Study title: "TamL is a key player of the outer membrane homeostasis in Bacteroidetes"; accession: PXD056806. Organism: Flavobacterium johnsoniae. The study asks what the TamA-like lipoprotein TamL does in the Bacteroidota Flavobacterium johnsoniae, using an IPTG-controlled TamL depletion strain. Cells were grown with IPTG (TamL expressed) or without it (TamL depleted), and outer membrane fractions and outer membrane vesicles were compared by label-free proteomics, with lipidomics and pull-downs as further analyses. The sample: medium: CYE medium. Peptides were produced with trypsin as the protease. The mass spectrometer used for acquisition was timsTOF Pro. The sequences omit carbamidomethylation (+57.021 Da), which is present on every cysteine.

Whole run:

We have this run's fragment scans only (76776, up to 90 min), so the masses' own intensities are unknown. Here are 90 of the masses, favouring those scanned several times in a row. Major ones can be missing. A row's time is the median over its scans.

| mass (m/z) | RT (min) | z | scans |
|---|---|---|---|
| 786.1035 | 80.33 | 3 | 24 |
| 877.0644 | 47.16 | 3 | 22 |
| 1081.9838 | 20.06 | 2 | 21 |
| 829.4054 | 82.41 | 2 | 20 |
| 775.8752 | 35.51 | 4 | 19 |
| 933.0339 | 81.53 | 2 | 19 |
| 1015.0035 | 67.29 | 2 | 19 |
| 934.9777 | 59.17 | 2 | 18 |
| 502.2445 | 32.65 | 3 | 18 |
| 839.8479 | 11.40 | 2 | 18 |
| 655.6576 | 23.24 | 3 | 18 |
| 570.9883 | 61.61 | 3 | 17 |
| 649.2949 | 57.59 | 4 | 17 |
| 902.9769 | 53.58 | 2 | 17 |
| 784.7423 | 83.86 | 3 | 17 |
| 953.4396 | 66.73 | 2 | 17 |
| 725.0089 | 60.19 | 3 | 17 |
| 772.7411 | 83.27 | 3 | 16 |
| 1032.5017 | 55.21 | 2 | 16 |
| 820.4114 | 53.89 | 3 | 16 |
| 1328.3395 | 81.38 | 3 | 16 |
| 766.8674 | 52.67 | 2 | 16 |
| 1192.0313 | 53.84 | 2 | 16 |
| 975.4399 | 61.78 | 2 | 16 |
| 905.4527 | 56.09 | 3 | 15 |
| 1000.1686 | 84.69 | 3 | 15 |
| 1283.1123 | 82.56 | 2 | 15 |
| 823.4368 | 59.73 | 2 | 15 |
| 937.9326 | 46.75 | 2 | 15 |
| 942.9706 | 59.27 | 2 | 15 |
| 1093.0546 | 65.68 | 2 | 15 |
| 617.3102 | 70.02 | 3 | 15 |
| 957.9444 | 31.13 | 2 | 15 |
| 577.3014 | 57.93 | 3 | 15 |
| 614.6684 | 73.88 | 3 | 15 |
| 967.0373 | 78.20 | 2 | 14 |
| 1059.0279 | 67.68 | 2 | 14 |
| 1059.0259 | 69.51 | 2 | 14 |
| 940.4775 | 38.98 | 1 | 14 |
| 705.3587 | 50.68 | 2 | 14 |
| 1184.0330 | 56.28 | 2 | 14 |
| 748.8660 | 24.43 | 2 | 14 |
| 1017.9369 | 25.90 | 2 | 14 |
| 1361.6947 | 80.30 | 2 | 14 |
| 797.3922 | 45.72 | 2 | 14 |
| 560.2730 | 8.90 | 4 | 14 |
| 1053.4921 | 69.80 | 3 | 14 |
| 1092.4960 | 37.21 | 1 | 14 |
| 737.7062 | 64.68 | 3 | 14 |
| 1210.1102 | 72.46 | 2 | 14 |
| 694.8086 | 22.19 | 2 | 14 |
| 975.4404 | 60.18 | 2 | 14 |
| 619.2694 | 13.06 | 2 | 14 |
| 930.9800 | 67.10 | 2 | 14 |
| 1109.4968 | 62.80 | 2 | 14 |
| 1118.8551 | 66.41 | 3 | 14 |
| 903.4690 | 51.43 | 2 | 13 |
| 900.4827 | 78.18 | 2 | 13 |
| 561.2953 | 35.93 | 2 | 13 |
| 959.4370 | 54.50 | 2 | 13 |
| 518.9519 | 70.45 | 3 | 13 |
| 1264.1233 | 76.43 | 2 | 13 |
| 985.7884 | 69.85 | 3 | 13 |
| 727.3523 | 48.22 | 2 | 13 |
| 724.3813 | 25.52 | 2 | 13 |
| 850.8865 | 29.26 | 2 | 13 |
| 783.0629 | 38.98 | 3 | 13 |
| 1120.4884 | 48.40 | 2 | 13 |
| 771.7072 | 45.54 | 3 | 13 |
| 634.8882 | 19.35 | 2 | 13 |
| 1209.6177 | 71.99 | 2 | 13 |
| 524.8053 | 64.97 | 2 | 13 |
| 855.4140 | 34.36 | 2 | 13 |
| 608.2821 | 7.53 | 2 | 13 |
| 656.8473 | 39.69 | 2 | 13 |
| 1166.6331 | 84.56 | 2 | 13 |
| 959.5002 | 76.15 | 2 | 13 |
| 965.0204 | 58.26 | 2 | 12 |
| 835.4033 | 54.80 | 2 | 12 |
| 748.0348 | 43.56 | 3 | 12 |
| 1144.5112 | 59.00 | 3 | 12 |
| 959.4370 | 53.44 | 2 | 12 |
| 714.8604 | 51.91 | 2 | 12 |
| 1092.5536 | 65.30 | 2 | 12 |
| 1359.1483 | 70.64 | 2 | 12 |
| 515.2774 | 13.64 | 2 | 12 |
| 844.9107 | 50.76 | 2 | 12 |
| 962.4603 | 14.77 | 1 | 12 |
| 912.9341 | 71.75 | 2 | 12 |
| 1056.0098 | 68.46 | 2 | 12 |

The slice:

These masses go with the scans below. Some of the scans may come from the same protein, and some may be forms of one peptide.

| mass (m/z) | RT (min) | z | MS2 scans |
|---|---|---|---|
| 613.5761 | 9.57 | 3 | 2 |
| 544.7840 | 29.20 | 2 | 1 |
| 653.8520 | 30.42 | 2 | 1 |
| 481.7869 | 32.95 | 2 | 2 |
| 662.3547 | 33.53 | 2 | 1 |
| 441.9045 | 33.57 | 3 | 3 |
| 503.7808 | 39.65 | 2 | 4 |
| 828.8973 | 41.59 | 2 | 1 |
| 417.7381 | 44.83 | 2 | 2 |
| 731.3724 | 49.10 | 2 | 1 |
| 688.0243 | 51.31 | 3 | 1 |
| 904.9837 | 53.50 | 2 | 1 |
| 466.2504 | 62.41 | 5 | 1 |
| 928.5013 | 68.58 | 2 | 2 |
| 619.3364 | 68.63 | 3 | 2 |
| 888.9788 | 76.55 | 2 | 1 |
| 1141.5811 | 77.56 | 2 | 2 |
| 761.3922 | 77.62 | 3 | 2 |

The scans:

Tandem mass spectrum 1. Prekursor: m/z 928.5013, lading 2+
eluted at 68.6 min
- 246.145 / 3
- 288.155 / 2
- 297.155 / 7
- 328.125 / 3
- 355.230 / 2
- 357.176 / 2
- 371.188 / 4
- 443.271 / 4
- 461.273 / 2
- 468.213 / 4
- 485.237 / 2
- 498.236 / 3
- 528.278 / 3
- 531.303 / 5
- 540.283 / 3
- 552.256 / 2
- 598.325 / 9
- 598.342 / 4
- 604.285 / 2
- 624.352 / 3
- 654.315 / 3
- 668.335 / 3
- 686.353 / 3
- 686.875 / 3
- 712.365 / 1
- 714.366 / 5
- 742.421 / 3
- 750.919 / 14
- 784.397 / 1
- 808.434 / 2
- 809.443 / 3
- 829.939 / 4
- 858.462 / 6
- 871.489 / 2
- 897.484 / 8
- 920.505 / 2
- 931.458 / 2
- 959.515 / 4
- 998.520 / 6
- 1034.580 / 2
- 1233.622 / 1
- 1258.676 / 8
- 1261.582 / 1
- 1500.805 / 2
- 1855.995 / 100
Best hit: DAVALQWLTPAQTADKK (90%)
Peak annotations: 357.176 = b4, 461.273 = y4, 598.325 = b6, 784.397 = b7, 858.462 = y8, 897.484 = b8, 959.515 = y9, 998.520 = b9, 1258.676 = y11, 1855.995 = precursor

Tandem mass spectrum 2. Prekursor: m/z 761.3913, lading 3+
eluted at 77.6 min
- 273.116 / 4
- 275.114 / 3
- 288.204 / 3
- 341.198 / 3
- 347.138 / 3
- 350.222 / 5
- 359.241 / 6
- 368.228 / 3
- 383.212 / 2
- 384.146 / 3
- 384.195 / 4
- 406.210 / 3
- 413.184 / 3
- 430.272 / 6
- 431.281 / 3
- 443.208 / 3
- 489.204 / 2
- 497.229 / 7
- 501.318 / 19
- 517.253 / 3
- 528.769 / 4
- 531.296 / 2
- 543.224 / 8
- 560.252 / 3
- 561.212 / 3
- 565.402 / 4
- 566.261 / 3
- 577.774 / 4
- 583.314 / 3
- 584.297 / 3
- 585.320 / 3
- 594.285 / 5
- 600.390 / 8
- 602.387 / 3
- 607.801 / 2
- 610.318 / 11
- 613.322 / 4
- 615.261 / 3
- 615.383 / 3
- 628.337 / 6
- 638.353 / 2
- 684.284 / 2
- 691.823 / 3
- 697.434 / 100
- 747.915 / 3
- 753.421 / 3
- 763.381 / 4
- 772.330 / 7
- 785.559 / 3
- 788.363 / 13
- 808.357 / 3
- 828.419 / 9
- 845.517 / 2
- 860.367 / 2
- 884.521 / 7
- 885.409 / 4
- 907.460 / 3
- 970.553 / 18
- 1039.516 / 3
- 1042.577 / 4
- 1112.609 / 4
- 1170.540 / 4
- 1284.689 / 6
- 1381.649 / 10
Best hit: IEGNTICPLGDAASWPVAAAIR (99%)
Peak annotations: 288.204 = y2, 359.241 = y3, 430.272 = y4, 497.229 = b5-H2O, 501.318 = y5, 600.390 = y6, 610.318 = b6-H2O, 628.337 = b6, 697.434 = y7, 747.915 = y15 2+, 788.363 = b7, 885.409 = b8, 970.553 = y9, 1112.609 = y11, 1170.540 = b11, 1284.689 = y13, 1381.649 = b14-H2O

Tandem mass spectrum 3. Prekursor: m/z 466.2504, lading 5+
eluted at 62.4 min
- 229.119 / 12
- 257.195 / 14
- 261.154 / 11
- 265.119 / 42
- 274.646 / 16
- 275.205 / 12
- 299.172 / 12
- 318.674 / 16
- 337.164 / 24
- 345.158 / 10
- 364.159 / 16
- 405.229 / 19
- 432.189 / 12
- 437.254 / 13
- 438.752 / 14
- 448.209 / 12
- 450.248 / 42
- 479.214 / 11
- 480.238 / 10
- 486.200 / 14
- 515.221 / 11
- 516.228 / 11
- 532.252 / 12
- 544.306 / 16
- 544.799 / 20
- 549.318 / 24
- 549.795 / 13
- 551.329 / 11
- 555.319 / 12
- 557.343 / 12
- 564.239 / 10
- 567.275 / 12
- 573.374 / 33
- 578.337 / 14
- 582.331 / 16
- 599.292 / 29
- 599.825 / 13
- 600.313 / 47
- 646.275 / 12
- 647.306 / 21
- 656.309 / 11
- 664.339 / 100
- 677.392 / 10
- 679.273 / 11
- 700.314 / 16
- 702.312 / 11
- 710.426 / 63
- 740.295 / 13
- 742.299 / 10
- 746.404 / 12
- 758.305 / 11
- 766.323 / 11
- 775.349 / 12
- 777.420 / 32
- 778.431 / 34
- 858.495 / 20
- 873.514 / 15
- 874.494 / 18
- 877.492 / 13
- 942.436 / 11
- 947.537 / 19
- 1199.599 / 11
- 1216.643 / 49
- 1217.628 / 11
Best hit: no confident match
Some peaks fit a peptide that may have been co-isolated: AQHLVDIVAYEDVYHNAIKK, charge 5, m/z 466.05; its peaks: 275.205 = y2, 337.164 = b3, 450.248 = b4, 549.318 = b5, 573.374 = y5, 664.339 = b6, 710.426 = y6, 777.420 = b7, 947.537 = b9

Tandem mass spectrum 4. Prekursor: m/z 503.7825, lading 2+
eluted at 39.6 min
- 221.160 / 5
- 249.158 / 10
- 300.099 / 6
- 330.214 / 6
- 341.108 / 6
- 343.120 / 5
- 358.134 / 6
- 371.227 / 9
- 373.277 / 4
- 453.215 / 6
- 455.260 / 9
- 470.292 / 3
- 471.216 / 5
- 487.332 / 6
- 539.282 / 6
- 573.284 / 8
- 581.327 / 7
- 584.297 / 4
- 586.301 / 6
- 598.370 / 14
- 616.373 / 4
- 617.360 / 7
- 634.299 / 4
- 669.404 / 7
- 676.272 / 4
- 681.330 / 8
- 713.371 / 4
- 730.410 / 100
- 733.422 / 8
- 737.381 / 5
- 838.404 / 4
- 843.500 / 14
Best hit: YINENLIK (99%)
Peak annotations: 249.158 = a2, 373.277 = y3, 470.292 = y4-NH3, 487.332 = y4, 598.370 = y5-H2O, 616.373 = y5, 634.299 = b5, 713.371 = y6-NH3, 730.410 = y6, 843.500 = y7

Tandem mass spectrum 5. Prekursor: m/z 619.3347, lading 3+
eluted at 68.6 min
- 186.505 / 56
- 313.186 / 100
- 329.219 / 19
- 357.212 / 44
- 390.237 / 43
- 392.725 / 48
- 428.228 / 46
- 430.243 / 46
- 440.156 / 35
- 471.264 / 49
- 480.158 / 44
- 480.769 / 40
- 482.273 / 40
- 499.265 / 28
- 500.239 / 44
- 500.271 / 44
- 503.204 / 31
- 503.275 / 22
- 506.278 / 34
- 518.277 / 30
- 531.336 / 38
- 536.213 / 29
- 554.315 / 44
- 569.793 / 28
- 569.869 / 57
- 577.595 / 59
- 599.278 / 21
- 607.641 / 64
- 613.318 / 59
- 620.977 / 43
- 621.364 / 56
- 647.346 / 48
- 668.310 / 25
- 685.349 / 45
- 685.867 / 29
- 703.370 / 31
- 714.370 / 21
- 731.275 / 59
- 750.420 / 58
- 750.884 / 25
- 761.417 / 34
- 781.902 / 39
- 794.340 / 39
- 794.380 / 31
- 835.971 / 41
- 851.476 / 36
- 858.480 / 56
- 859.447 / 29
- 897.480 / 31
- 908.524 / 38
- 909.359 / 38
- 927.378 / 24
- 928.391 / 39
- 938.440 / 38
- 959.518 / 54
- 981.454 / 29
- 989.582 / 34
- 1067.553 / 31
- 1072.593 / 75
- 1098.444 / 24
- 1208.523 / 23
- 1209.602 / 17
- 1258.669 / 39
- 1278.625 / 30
The same neutral mass as scan 1, in a different charge state and at about the same time. The peaks in common include that scan's b8, y8, y9 and y11.
Best hit: DAVALQWLTPAQTADKK (90%)
Peak annotations: 390.237 = y3, 471.264 = y9-H2O 2+, 685.349 = y12-NH3 2+, 750.420 = y13 2+, 761.417 = y7, 858.480 = y8, 897.480 = b8, 959.518 = y9, 1072.593 = y10, 1258.669 = y11

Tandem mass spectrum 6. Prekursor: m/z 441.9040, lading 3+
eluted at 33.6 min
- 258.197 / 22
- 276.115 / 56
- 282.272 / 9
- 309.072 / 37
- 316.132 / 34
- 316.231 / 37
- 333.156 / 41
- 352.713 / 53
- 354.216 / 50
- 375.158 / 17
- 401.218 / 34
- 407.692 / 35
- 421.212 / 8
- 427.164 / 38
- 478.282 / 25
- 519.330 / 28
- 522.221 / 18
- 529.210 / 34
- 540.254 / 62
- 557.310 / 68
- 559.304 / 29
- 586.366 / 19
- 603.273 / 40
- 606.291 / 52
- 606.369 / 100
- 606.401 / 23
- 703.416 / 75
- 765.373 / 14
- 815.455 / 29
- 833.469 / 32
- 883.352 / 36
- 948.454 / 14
Best hit: TGVYAEPSMLKK (90%)
Peak annotations: 316.132 = int(PSM), 421.212 = b4, 519.330 = y4, 557.310 = int(PSMLK), 603.273 = b6-H2O, 606.369 = y5, 703.416 = y6

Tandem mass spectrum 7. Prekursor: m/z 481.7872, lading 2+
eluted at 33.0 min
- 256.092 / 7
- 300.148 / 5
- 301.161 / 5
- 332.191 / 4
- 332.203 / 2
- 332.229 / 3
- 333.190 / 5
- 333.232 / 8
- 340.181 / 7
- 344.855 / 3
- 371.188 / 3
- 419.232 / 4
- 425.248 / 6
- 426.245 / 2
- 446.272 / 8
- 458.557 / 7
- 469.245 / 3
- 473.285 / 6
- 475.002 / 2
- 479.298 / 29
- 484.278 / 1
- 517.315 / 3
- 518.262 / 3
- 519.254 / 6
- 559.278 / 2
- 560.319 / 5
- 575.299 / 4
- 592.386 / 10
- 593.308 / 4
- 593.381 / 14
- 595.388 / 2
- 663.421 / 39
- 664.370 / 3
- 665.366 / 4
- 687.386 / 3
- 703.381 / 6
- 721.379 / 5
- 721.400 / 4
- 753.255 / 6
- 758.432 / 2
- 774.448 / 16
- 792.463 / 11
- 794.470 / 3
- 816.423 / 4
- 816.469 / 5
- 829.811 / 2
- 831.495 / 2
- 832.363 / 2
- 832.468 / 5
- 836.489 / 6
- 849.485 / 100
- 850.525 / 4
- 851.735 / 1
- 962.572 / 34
Best hit: IGEAIFGKK (99%)
Peak annotations: 332.229 = y3, 333.190 = int(FGK), 371.188 = b4, 425.248 = y8 2+, 479.298 = y4, 484.278 = b5, 592.386 = y5, 663.421 = y6, 774.448 = y7-H2O, 792.463 = y7, 816.469 = b8, 832.468 = y8-NH3, 849.485 = y8, 962.572 = precursor

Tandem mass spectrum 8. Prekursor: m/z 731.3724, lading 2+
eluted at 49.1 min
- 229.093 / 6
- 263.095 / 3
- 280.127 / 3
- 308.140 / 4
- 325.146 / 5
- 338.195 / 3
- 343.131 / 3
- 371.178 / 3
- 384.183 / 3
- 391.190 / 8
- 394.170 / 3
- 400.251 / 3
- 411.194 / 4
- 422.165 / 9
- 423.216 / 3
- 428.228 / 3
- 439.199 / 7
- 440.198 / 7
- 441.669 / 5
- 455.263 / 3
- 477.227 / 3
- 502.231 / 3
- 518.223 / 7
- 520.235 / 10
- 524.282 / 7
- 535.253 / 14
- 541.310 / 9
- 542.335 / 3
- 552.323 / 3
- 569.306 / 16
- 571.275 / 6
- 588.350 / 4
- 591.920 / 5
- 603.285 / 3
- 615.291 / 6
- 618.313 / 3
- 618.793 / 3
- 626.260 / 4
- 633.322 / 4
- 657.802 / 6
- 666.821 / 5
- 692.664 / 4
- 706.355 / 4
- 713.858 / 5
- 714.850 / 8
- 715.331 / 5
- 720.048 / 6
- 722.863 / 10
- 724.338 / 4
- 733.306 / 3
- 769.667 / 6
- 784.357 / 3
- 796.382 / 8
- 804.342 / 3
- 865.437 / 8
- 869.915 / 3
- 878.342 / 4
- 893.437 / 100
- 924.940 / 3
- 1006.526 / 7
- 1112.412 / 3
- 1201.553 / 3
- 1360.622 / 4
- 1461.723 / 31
Best hit: INNNLPYIESER (99%)
Peak annotations: 325.146 = b3-NH3, 391.190 = y3, 439.199 = b4-NH3, 502.231 = y4-H2O, 520.235 = y4, 541.310 = a5, 569.306 = b5, 633.322 = y5, 722.863 = precursor-NH3 2+, 796.382 = y6, 893.437 = y7, 1006.526 = y8

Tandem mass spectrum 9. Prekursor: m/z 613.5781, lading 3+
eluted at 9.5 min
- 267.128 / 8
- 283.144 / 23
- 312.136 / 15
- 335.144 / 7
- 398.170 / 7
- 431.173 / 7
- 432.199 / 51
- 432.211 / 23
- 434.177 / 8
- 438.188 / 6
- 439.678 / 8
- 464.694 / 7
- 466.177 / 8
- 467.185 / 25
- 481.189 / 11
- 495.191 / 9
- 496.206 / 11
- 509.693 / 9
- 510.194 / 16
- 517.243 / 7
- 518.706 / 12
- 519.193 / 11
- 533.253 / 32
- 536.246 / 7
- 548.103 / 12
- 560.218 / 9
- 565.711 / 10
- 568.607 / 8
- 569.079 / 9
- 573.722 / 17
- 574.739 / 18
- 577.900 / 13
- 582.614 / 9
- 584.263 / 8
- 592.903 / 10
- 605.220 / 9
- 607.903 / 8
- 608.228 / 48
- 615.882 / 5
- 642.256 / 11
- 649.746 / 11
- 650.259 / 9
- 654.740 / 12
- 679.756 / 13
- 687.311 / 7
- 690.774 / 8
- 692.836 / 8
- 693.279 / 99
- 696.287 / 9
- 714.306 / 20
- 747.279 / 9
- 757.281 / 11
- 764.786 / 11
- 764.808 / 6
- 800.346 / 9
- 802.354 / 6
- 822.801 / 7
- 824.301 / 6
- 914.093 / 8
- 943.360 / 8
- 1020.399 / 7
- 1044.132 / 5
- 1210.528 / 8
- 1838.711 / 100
Best hit: FYHHESCGQCTPCR (99%)
Peak annotations: 267.128 = y4 2+, 283.144 = a2, 335.144 = y2, 431.173 = y7-NH3 2+, 432.199 = y3, 438.188 = int(YHH), 439.678 = y7 2+, 481.189 = b7 2+, 509.693 = b8 2+, 510.194 = y12 3+, 533.253 = y4, 573.722 = b9 2+, 607.903 = precursor-NH3 3+, 693.279 = y5, 696.287 = b5-H2O, 714.306 = b5, 764.786 = y12 2+, 824.301 = b13-NH3 2+, 943.360 = b7-H2O, 1020.399 = y8-H2O, 1838.711 = precursor

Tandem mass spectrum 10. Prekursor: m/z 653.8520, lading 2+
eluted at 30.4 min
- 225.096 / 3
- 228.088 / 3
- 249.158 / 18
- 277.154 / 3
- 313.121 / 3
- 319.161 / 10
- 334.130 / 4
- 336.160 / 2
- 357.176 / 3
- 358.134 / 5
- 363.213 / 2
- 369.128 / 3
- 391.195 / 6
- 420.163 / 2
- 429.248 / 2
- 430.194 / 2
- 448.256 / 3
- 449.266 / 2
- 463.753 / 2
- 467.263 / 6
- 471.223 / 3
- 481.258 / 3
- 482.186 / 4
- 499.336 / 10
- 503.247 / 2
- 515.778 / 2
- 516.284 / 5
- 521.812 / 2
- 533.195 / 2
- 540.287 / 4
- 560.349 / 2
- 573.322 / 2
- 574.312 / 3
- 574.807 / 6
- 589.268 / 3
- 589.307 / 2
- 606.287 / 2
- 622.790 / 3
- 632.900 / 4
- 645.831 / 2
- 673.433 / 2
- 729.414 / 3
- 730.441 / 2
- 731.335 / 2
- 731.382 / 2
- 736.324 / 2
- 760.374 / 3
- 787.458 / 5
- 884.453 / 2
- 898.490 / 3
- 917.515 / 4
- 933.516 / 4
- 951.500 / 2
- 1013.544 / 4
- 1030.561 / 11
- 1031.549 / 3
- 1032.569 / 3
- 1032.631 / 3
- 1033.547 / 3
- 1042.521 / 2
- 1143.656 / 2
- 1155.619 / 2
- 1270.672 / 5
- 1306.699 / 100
Against scan 4, the neutral mass is about 300.14 Da heavier. Moved by the same mass: scan 4's y4 to 787.458 (y7 here), y6 to 1030.561 (y9 here), y7 to 1143.656 (y10 here).
Best hit: YINENLIKGDK (99%)
Peak annotations: 249.158 = a2, 277.154 = b2, 319.161 = y3, 357.176 = int(INE), 358.134 = int(NEN), 391.195 = b3, 429.248 = y4-H2O, 471.223 = int(INEN), 515.778 = y9 2+, 560.349 = y5, 673.433 = y6, 787.458 = y7, 898.490 = y8-H2O, 1013.544 = y9-NH3, 1030.561 = y9, 1143.656 = y10, 1306.699 = precursor

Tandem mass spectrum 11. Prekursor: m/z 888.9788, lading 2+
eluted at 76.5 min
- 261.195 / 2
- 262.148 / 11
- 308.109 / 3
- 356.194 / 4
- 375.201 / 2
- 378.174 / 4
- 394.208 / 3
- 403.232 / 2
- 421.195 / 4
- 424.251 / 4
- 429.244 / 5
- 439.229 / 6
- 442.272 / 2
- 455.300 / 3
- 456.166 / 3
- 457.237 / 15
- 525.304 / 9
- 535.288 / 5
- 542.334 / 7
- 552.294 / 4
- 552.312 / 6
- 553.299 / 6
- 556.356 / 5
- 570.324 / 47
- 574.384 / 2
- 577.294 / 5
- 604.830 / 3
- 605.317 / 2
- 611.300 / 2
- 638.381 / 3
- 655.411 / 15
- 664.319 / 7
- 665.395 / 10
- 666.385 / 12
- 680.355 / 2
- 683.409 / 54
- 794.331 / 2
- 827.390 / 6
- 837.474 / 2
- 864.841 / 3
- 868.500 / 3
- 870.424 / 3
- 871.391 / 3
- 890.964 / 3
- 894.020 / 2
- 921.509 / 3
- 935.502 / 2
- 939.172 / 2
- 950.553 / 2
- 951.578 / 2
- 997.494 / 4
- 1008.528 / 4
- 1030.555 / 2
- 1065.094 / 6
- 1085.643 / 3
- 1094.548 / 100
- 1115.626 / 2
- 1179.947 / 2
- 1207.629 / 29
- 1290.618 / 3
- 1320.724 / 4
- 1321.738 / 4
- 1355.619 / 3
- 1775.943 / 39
Best hit: no confident match

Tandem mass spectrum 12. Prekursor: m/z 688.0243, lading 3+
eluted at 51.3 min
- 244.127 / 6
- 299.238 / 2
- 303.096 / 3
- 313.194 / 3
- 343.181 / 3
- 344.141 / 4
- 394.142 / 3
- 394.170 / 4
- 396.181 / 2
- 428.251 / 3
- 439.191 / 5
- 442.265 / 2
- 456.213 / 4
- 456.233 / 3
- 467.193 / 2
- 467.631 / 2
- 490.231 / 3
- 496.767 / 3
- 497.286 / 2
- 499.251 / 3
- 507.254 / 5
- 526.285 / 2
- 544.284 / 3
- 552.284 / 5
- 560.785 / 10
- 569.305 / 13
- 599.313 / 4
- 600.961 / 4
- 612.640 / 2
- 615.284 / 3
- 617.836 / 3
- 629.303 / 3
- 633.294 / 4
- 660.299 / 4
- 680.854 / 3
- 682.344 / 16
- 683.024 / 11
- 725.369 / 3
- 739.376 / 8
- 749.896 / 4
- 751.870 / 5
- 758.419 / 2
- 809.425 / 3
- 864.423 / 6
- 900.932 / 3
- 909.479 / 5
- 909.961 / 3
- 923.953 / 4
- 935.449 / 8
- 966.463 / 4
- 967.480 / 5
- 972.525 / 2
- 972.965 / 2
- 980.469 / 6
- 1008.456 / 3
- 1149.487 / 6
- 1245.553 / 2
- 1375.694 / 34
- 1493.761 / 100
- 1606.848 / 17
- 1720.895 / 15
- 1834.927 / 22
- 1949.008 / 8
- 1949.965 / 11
Compared with scan 8, the neutral mass is about 600.32 Da heavier. Recurring here: scan 8's b5. Shifted by that mass: scan 8's y7 to 1493.761 (y12 here), y8 to 1606.848 (y13 here).
Best hit: INNNLPYIESERETTIR (90%)
Peak annotations: 439.191 = b4-NH3, 456.213 = b4, 552.284 = b5-NH3, 560.785 = y9 2+, 569.305 = b5, 682.344 = precursor-NH3 3+, 758.419 = y6-NH3, 1493.761 = y12, 1606.848 = y13, 1720.895 = y14, 1834.927 = y15

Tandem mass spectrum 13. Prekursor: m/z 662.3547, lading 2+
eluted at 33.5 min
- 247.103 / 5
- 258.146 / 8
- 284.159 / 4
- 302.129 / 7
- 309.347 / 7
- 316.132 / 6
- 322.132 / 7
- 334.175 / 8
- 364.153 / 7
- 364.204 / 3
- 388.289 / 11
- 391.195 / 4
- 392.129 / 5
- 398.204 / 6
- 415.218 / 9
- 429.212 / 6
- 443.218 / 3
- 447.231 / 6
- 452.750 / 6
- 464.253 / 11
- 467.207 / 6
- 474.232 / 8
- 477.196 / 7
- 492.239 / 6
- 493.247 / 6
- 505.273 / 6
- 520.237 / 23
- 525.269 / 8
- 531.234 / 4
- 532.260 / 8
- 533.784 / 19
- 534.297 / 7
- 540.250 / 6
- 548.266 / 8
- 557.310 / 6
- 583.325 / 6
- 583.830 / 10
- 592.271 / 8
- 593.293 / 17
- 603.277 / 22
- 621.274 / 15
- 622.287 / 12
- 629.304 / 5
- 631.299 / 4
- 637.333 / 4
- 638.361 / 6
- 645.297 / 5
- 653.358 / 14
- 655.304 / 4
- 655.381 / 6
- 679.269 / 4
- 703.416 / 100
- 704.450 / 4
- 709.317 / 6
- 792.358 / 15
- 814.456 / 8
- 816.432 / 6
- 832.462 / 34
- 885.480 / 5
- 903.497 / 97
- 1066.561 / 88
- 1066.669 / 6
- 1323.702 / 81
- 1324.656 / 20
Best hit: TGVYAEPSMLKK (99%)
Peak annotations: 258.146 = b3, 316.132 = int(PSM), 334.175 = int(VYA), 364.153 = int(YAE), 388.289 = y3, 391.195 = int(GVYA), 464.253 = a5, 474.232 = b5-H2O, 492.239 = b5, 525.269 = y9-NH3 2+, 533.784 = y9 2+, 557.310 = int(PSMLK), 583.325 = y10 2+, 603.277 = b6-H2O, 653.358 = precursor-H2O 2+, 703.416 = y6, 814.456 = y7-H2O, 832.462 = y7, 885.480 = y8-H2O, 903.497 = y8, 1066.561 = y9, 1323.702 = precursor

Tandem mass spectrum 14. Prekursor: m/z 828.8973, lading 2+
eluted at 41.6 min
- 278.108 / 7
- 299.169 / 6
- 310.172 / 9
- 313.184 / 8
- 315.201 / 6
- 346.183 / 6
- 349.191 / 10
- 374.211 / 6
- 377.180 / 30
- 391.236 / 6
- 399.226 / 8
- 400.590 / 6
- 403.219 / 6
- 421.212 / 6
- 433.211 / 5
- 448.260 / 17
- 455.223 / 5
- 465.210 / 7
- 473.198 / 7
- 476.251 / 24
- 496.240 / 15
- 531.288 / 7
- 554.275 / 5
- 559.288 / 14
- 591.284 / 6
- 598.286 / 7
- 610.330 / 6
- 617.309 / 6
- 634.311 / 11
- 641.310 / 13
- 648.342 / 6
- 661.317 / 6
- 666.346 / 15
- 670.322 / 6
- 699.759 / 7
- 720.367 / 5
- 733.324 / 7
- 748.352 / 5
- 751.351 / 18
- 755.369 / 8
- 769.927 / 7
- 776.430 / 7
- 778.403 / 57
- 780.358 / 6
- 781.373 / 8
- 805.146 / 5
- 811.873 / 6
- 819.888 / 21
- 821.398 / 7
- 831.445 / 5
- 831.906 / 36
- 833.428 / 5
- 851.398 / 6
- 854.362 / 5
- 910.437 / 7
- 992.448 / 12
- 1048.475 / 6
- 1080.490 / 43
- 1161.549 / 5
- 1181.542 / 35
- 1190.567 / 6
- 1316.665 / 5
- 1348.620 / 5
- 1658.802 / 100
Best hit: VGYGVTGNQDGIGEYK (99%)
Peak annotations: 310.172 = y2, 377.180 = b4, 421.212 = y3-H2O, 455.223 = y8 2+, 476.251 = b5, 496.240 = y4, 559.288 = b6-H2O, 591.284 = y11 2+, 634.311 = b7, 648.342 = y6-H2O, 666.346 = y6, 720.367 = a8, 748.352 = b8, 781.373 = y7, 819.888 = precursor-H2O 2+, 1048.475 = b11, 1080.490 = y10, 1161.549 = b12, 1181.542 = y11

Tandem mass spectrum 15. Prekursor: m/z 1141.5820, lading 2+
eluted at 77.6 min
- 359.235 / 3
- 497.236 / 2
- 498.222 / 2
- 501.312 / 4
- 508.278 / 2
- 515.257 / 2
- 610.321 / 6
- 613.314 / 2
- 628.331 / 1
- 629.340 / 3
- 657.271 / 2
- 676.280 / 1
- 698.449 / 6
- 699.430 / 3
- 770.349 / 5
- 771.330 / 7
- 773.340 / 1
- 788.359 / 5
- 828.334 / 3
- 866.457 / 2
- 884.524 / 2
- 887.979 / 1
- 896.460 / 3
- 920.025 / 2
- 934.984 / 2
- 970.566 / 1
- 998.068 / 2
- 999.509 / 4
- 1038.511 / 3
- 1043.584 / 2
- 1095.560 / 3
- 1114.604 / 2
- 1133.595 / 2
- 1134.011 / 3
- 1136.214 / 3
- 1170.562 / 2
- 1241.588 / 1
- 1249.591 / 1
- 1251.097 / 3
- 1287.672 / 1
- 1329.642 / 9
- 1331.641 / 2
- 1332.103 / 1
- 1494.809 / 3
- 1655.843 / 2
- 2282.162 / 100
The same neutral mass as scan 2, in a different charge state and at about the same time. Shared peaks include scan 2's b6, b7, b11, y3, y5 and y9.
Best hit: IEGNTICPLGDAASWPVAAAIR (90%)
Peak annotations: 359.235 = y3, 497.236 = b5-H2O, 498.222 = b5-NH3, 501.312 = y5, 610.321 = b6-H2O, 628.331 = b6, 770.349 = b7-H2O, 771.330 = b7-NH3, 788.359 = b7, 934.984 = y18 2+, 970.566 = y9, 1038.511 = b10-NH3, 1170.562 = b11, 1241.588 = b12, 1494.809 = y15, 2282.162 = precursor

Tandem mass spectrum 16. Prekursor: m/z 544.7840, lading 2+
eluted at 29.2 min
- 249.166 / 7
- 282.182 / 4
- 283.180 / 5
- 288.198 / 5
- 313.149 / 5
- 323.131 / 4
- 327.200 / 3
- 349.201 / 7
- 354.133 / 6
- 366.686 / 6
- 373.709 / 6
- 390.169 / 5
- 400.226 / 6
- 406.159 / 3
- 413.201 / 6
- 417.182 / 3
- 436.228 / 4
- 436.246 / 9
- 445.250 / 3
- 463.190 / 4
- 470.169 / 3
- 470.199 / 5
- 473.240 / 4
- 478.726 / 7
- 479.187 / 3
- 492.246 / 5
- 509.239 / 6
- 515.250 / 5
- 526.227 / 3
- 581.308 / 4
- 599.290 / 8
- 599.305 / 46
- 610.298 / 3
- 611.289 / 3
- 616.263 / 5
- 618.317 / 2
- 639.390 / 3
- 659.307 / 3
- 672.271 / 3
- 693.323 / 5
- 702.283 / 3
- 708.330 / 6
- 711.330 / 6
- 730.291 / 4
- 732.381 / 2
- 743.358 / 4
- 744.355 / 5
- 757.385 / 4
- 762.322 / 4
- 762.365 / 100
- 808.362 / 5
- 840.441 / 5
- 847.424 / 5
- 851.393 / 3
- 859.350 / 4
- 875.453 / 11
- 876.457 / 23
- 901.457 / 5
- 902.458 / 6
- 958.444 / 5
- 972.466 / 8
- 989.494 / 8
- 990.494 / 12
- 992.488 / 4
Best hit: VNIYYSTTK (99%)
Peak annotations: 327.200 = b3, 436.246 = y4, 473.240 = b4-NH3, 599.305 = y5, 744.355 = y6-H2O, 762.365 = y6, 875.453 = y7, 972.466 = y8-NH3, 989.494 = y8

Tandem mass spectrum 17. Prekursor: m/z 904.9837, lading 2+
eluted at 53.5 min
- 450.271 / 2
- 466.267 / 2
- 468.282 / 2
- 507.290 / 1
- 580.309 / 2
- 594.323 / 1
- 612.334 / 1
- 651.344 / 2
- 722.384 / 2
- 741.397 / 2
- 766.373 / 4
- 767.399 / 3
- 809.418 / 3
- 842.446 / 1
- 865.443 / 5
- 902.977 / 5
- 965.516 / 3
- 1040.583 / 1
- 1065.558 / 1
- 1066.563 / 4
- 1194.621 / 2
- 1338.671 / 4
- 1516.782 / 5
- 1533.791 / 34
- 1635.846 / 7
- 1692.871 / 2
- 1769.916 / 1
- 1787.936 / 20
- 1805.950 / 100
Best hit: unidentified

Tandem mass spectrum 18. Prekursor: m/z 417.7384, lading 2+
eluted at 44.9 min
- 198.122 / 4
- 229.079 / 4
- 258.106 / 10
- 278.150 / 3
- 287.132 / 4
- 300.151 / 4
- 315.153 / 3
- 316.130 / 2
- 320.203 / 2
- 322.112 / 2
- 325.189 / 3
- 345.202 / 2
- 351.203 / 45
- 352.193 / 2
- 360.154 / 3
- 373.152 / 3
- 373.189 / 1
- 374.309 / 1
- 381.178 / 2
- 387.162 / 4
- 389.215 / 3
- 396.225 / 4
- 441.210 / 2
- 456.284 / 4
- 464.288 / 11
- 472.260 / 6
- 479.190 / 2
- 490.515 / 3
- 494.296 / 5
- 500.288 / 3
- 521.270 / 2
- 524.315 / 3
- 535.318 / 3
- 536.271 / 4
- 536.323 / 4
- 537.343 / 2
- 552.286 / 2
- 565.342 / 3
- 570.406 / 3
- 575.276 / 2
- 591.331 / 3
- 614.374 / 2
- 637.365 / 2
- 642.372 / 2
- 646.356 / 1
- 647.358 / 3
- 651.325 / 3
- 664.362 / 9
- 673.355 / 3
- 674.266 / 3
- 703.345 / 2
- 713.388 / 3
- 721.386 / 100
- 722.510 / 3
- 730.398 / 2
Against scan 7, this peptide measures about 128.10 Da lighter. Moved by the same mass: scan 7's y4 to 351.203 (y3 here), y5 to 464.288 (y4 here), y6 to 535.318 (y5 here), y7 to 664.362 (y6 here), y8 to 721.386 (y7 here).
Best hit: IGEAIFGK (99%)
Peak annotations: 258.106 = int(GEA), 300.151 = b3, 351.203 = y3, 352.193 = y7-H2O 2+, 389.215 = int(AIFG), 464.288 = y4, 535.318 = y5, 646.356 = y6-H2O, 664.362 = y6, 721.386 = y7

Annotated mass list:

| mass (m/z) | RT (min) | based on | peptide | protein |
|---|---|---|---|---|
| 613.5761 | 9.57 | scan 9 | FYHHESCGQCTPCR | NADH-quinone oxidoreductase subunit F (A0A1M5H632) |
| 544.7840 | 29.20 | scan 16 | VNIYYSTTK | Aminopeptidase N (A5FJN6) |
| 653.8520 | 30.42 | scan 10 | YINENLIKGDK | Aminopeptidase N (A5FJN6) |
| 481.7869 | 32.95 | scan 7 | IGEAIFGKK | Aminopeptidase N (A5FJN6) |
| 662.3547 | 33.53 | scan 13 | TGVYAEPSMLKK | Aminopeptidase N (A5FJN6) |
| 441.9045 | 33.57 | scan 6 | TGVYAEPSMLKK | Aminopeptidase N (A5FJN6) |
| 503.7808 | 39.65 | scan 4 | YINENLIK | Aminopeptidase N (A5FJN6) |
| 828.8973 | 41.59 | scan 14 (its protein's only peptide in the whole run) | VGYGVTGNQDGIGEYK | Iron complex outermembrane recepter protein (A0A1M5QLZ0) (rests on one peptide) |
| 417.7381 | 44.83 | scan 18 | IGEAIFGK | Aminopeptidase N (A5FJN6) |
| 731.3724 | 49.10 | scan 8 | INNNLPYIESER | DUF4272 domain-containing protein (A5FCI8) |
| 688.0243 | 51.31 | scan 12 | INNNLPYIESERETTIR | DUF4272 domain-containing protein (A5FCI8) |
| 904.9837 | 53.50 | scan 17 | unknown | - |
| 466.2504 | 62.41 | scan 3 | unknown | - |
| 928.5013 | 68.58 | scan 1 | DAVALQWLTPAQTADKK | Aminopeptidase N (A5FJN6) |
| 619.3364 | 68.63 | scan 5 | DAVALQWLTPAQTADKK | Aminopeptidase N (A5FJN6) |
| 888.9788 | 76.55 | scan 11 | unknown | - |
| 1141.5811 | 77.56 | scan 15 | IEGNTICPLGDAASWPVAAAIR | NADH-quinone oxidoreductase subunit F (A0A1M5H632) |
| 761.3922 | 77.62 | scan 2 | IEGNTICPLGDAASWPVAAAIR | NADH-quinone oxidoreductase subunit F (A0A1M5H632) |

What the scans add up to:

- Scans 1, 4, 5, 6, 7, 10, 13, 16 and 18: 7 peptides of Aminopeptidase N (Fjoh_1551, A5FJN6). These scans cover residues 122-147, 233-244, 343-351 and 441-451 of its 615 residues.
- Scans 2, 9 and 15: 2 peptides of NADH-quinone oxidoreductase subunit F (SAMN05444388_101709, A0A1M5H632). These scans cover residues 349-362 and 395-416 of its 456 residues.
- Scans 8 and 12: 2 peptides of DUF4272 domain-containing protein (Fjoh_4073, A5FCI8). These scans cover residues 209-225 of its 403 residues.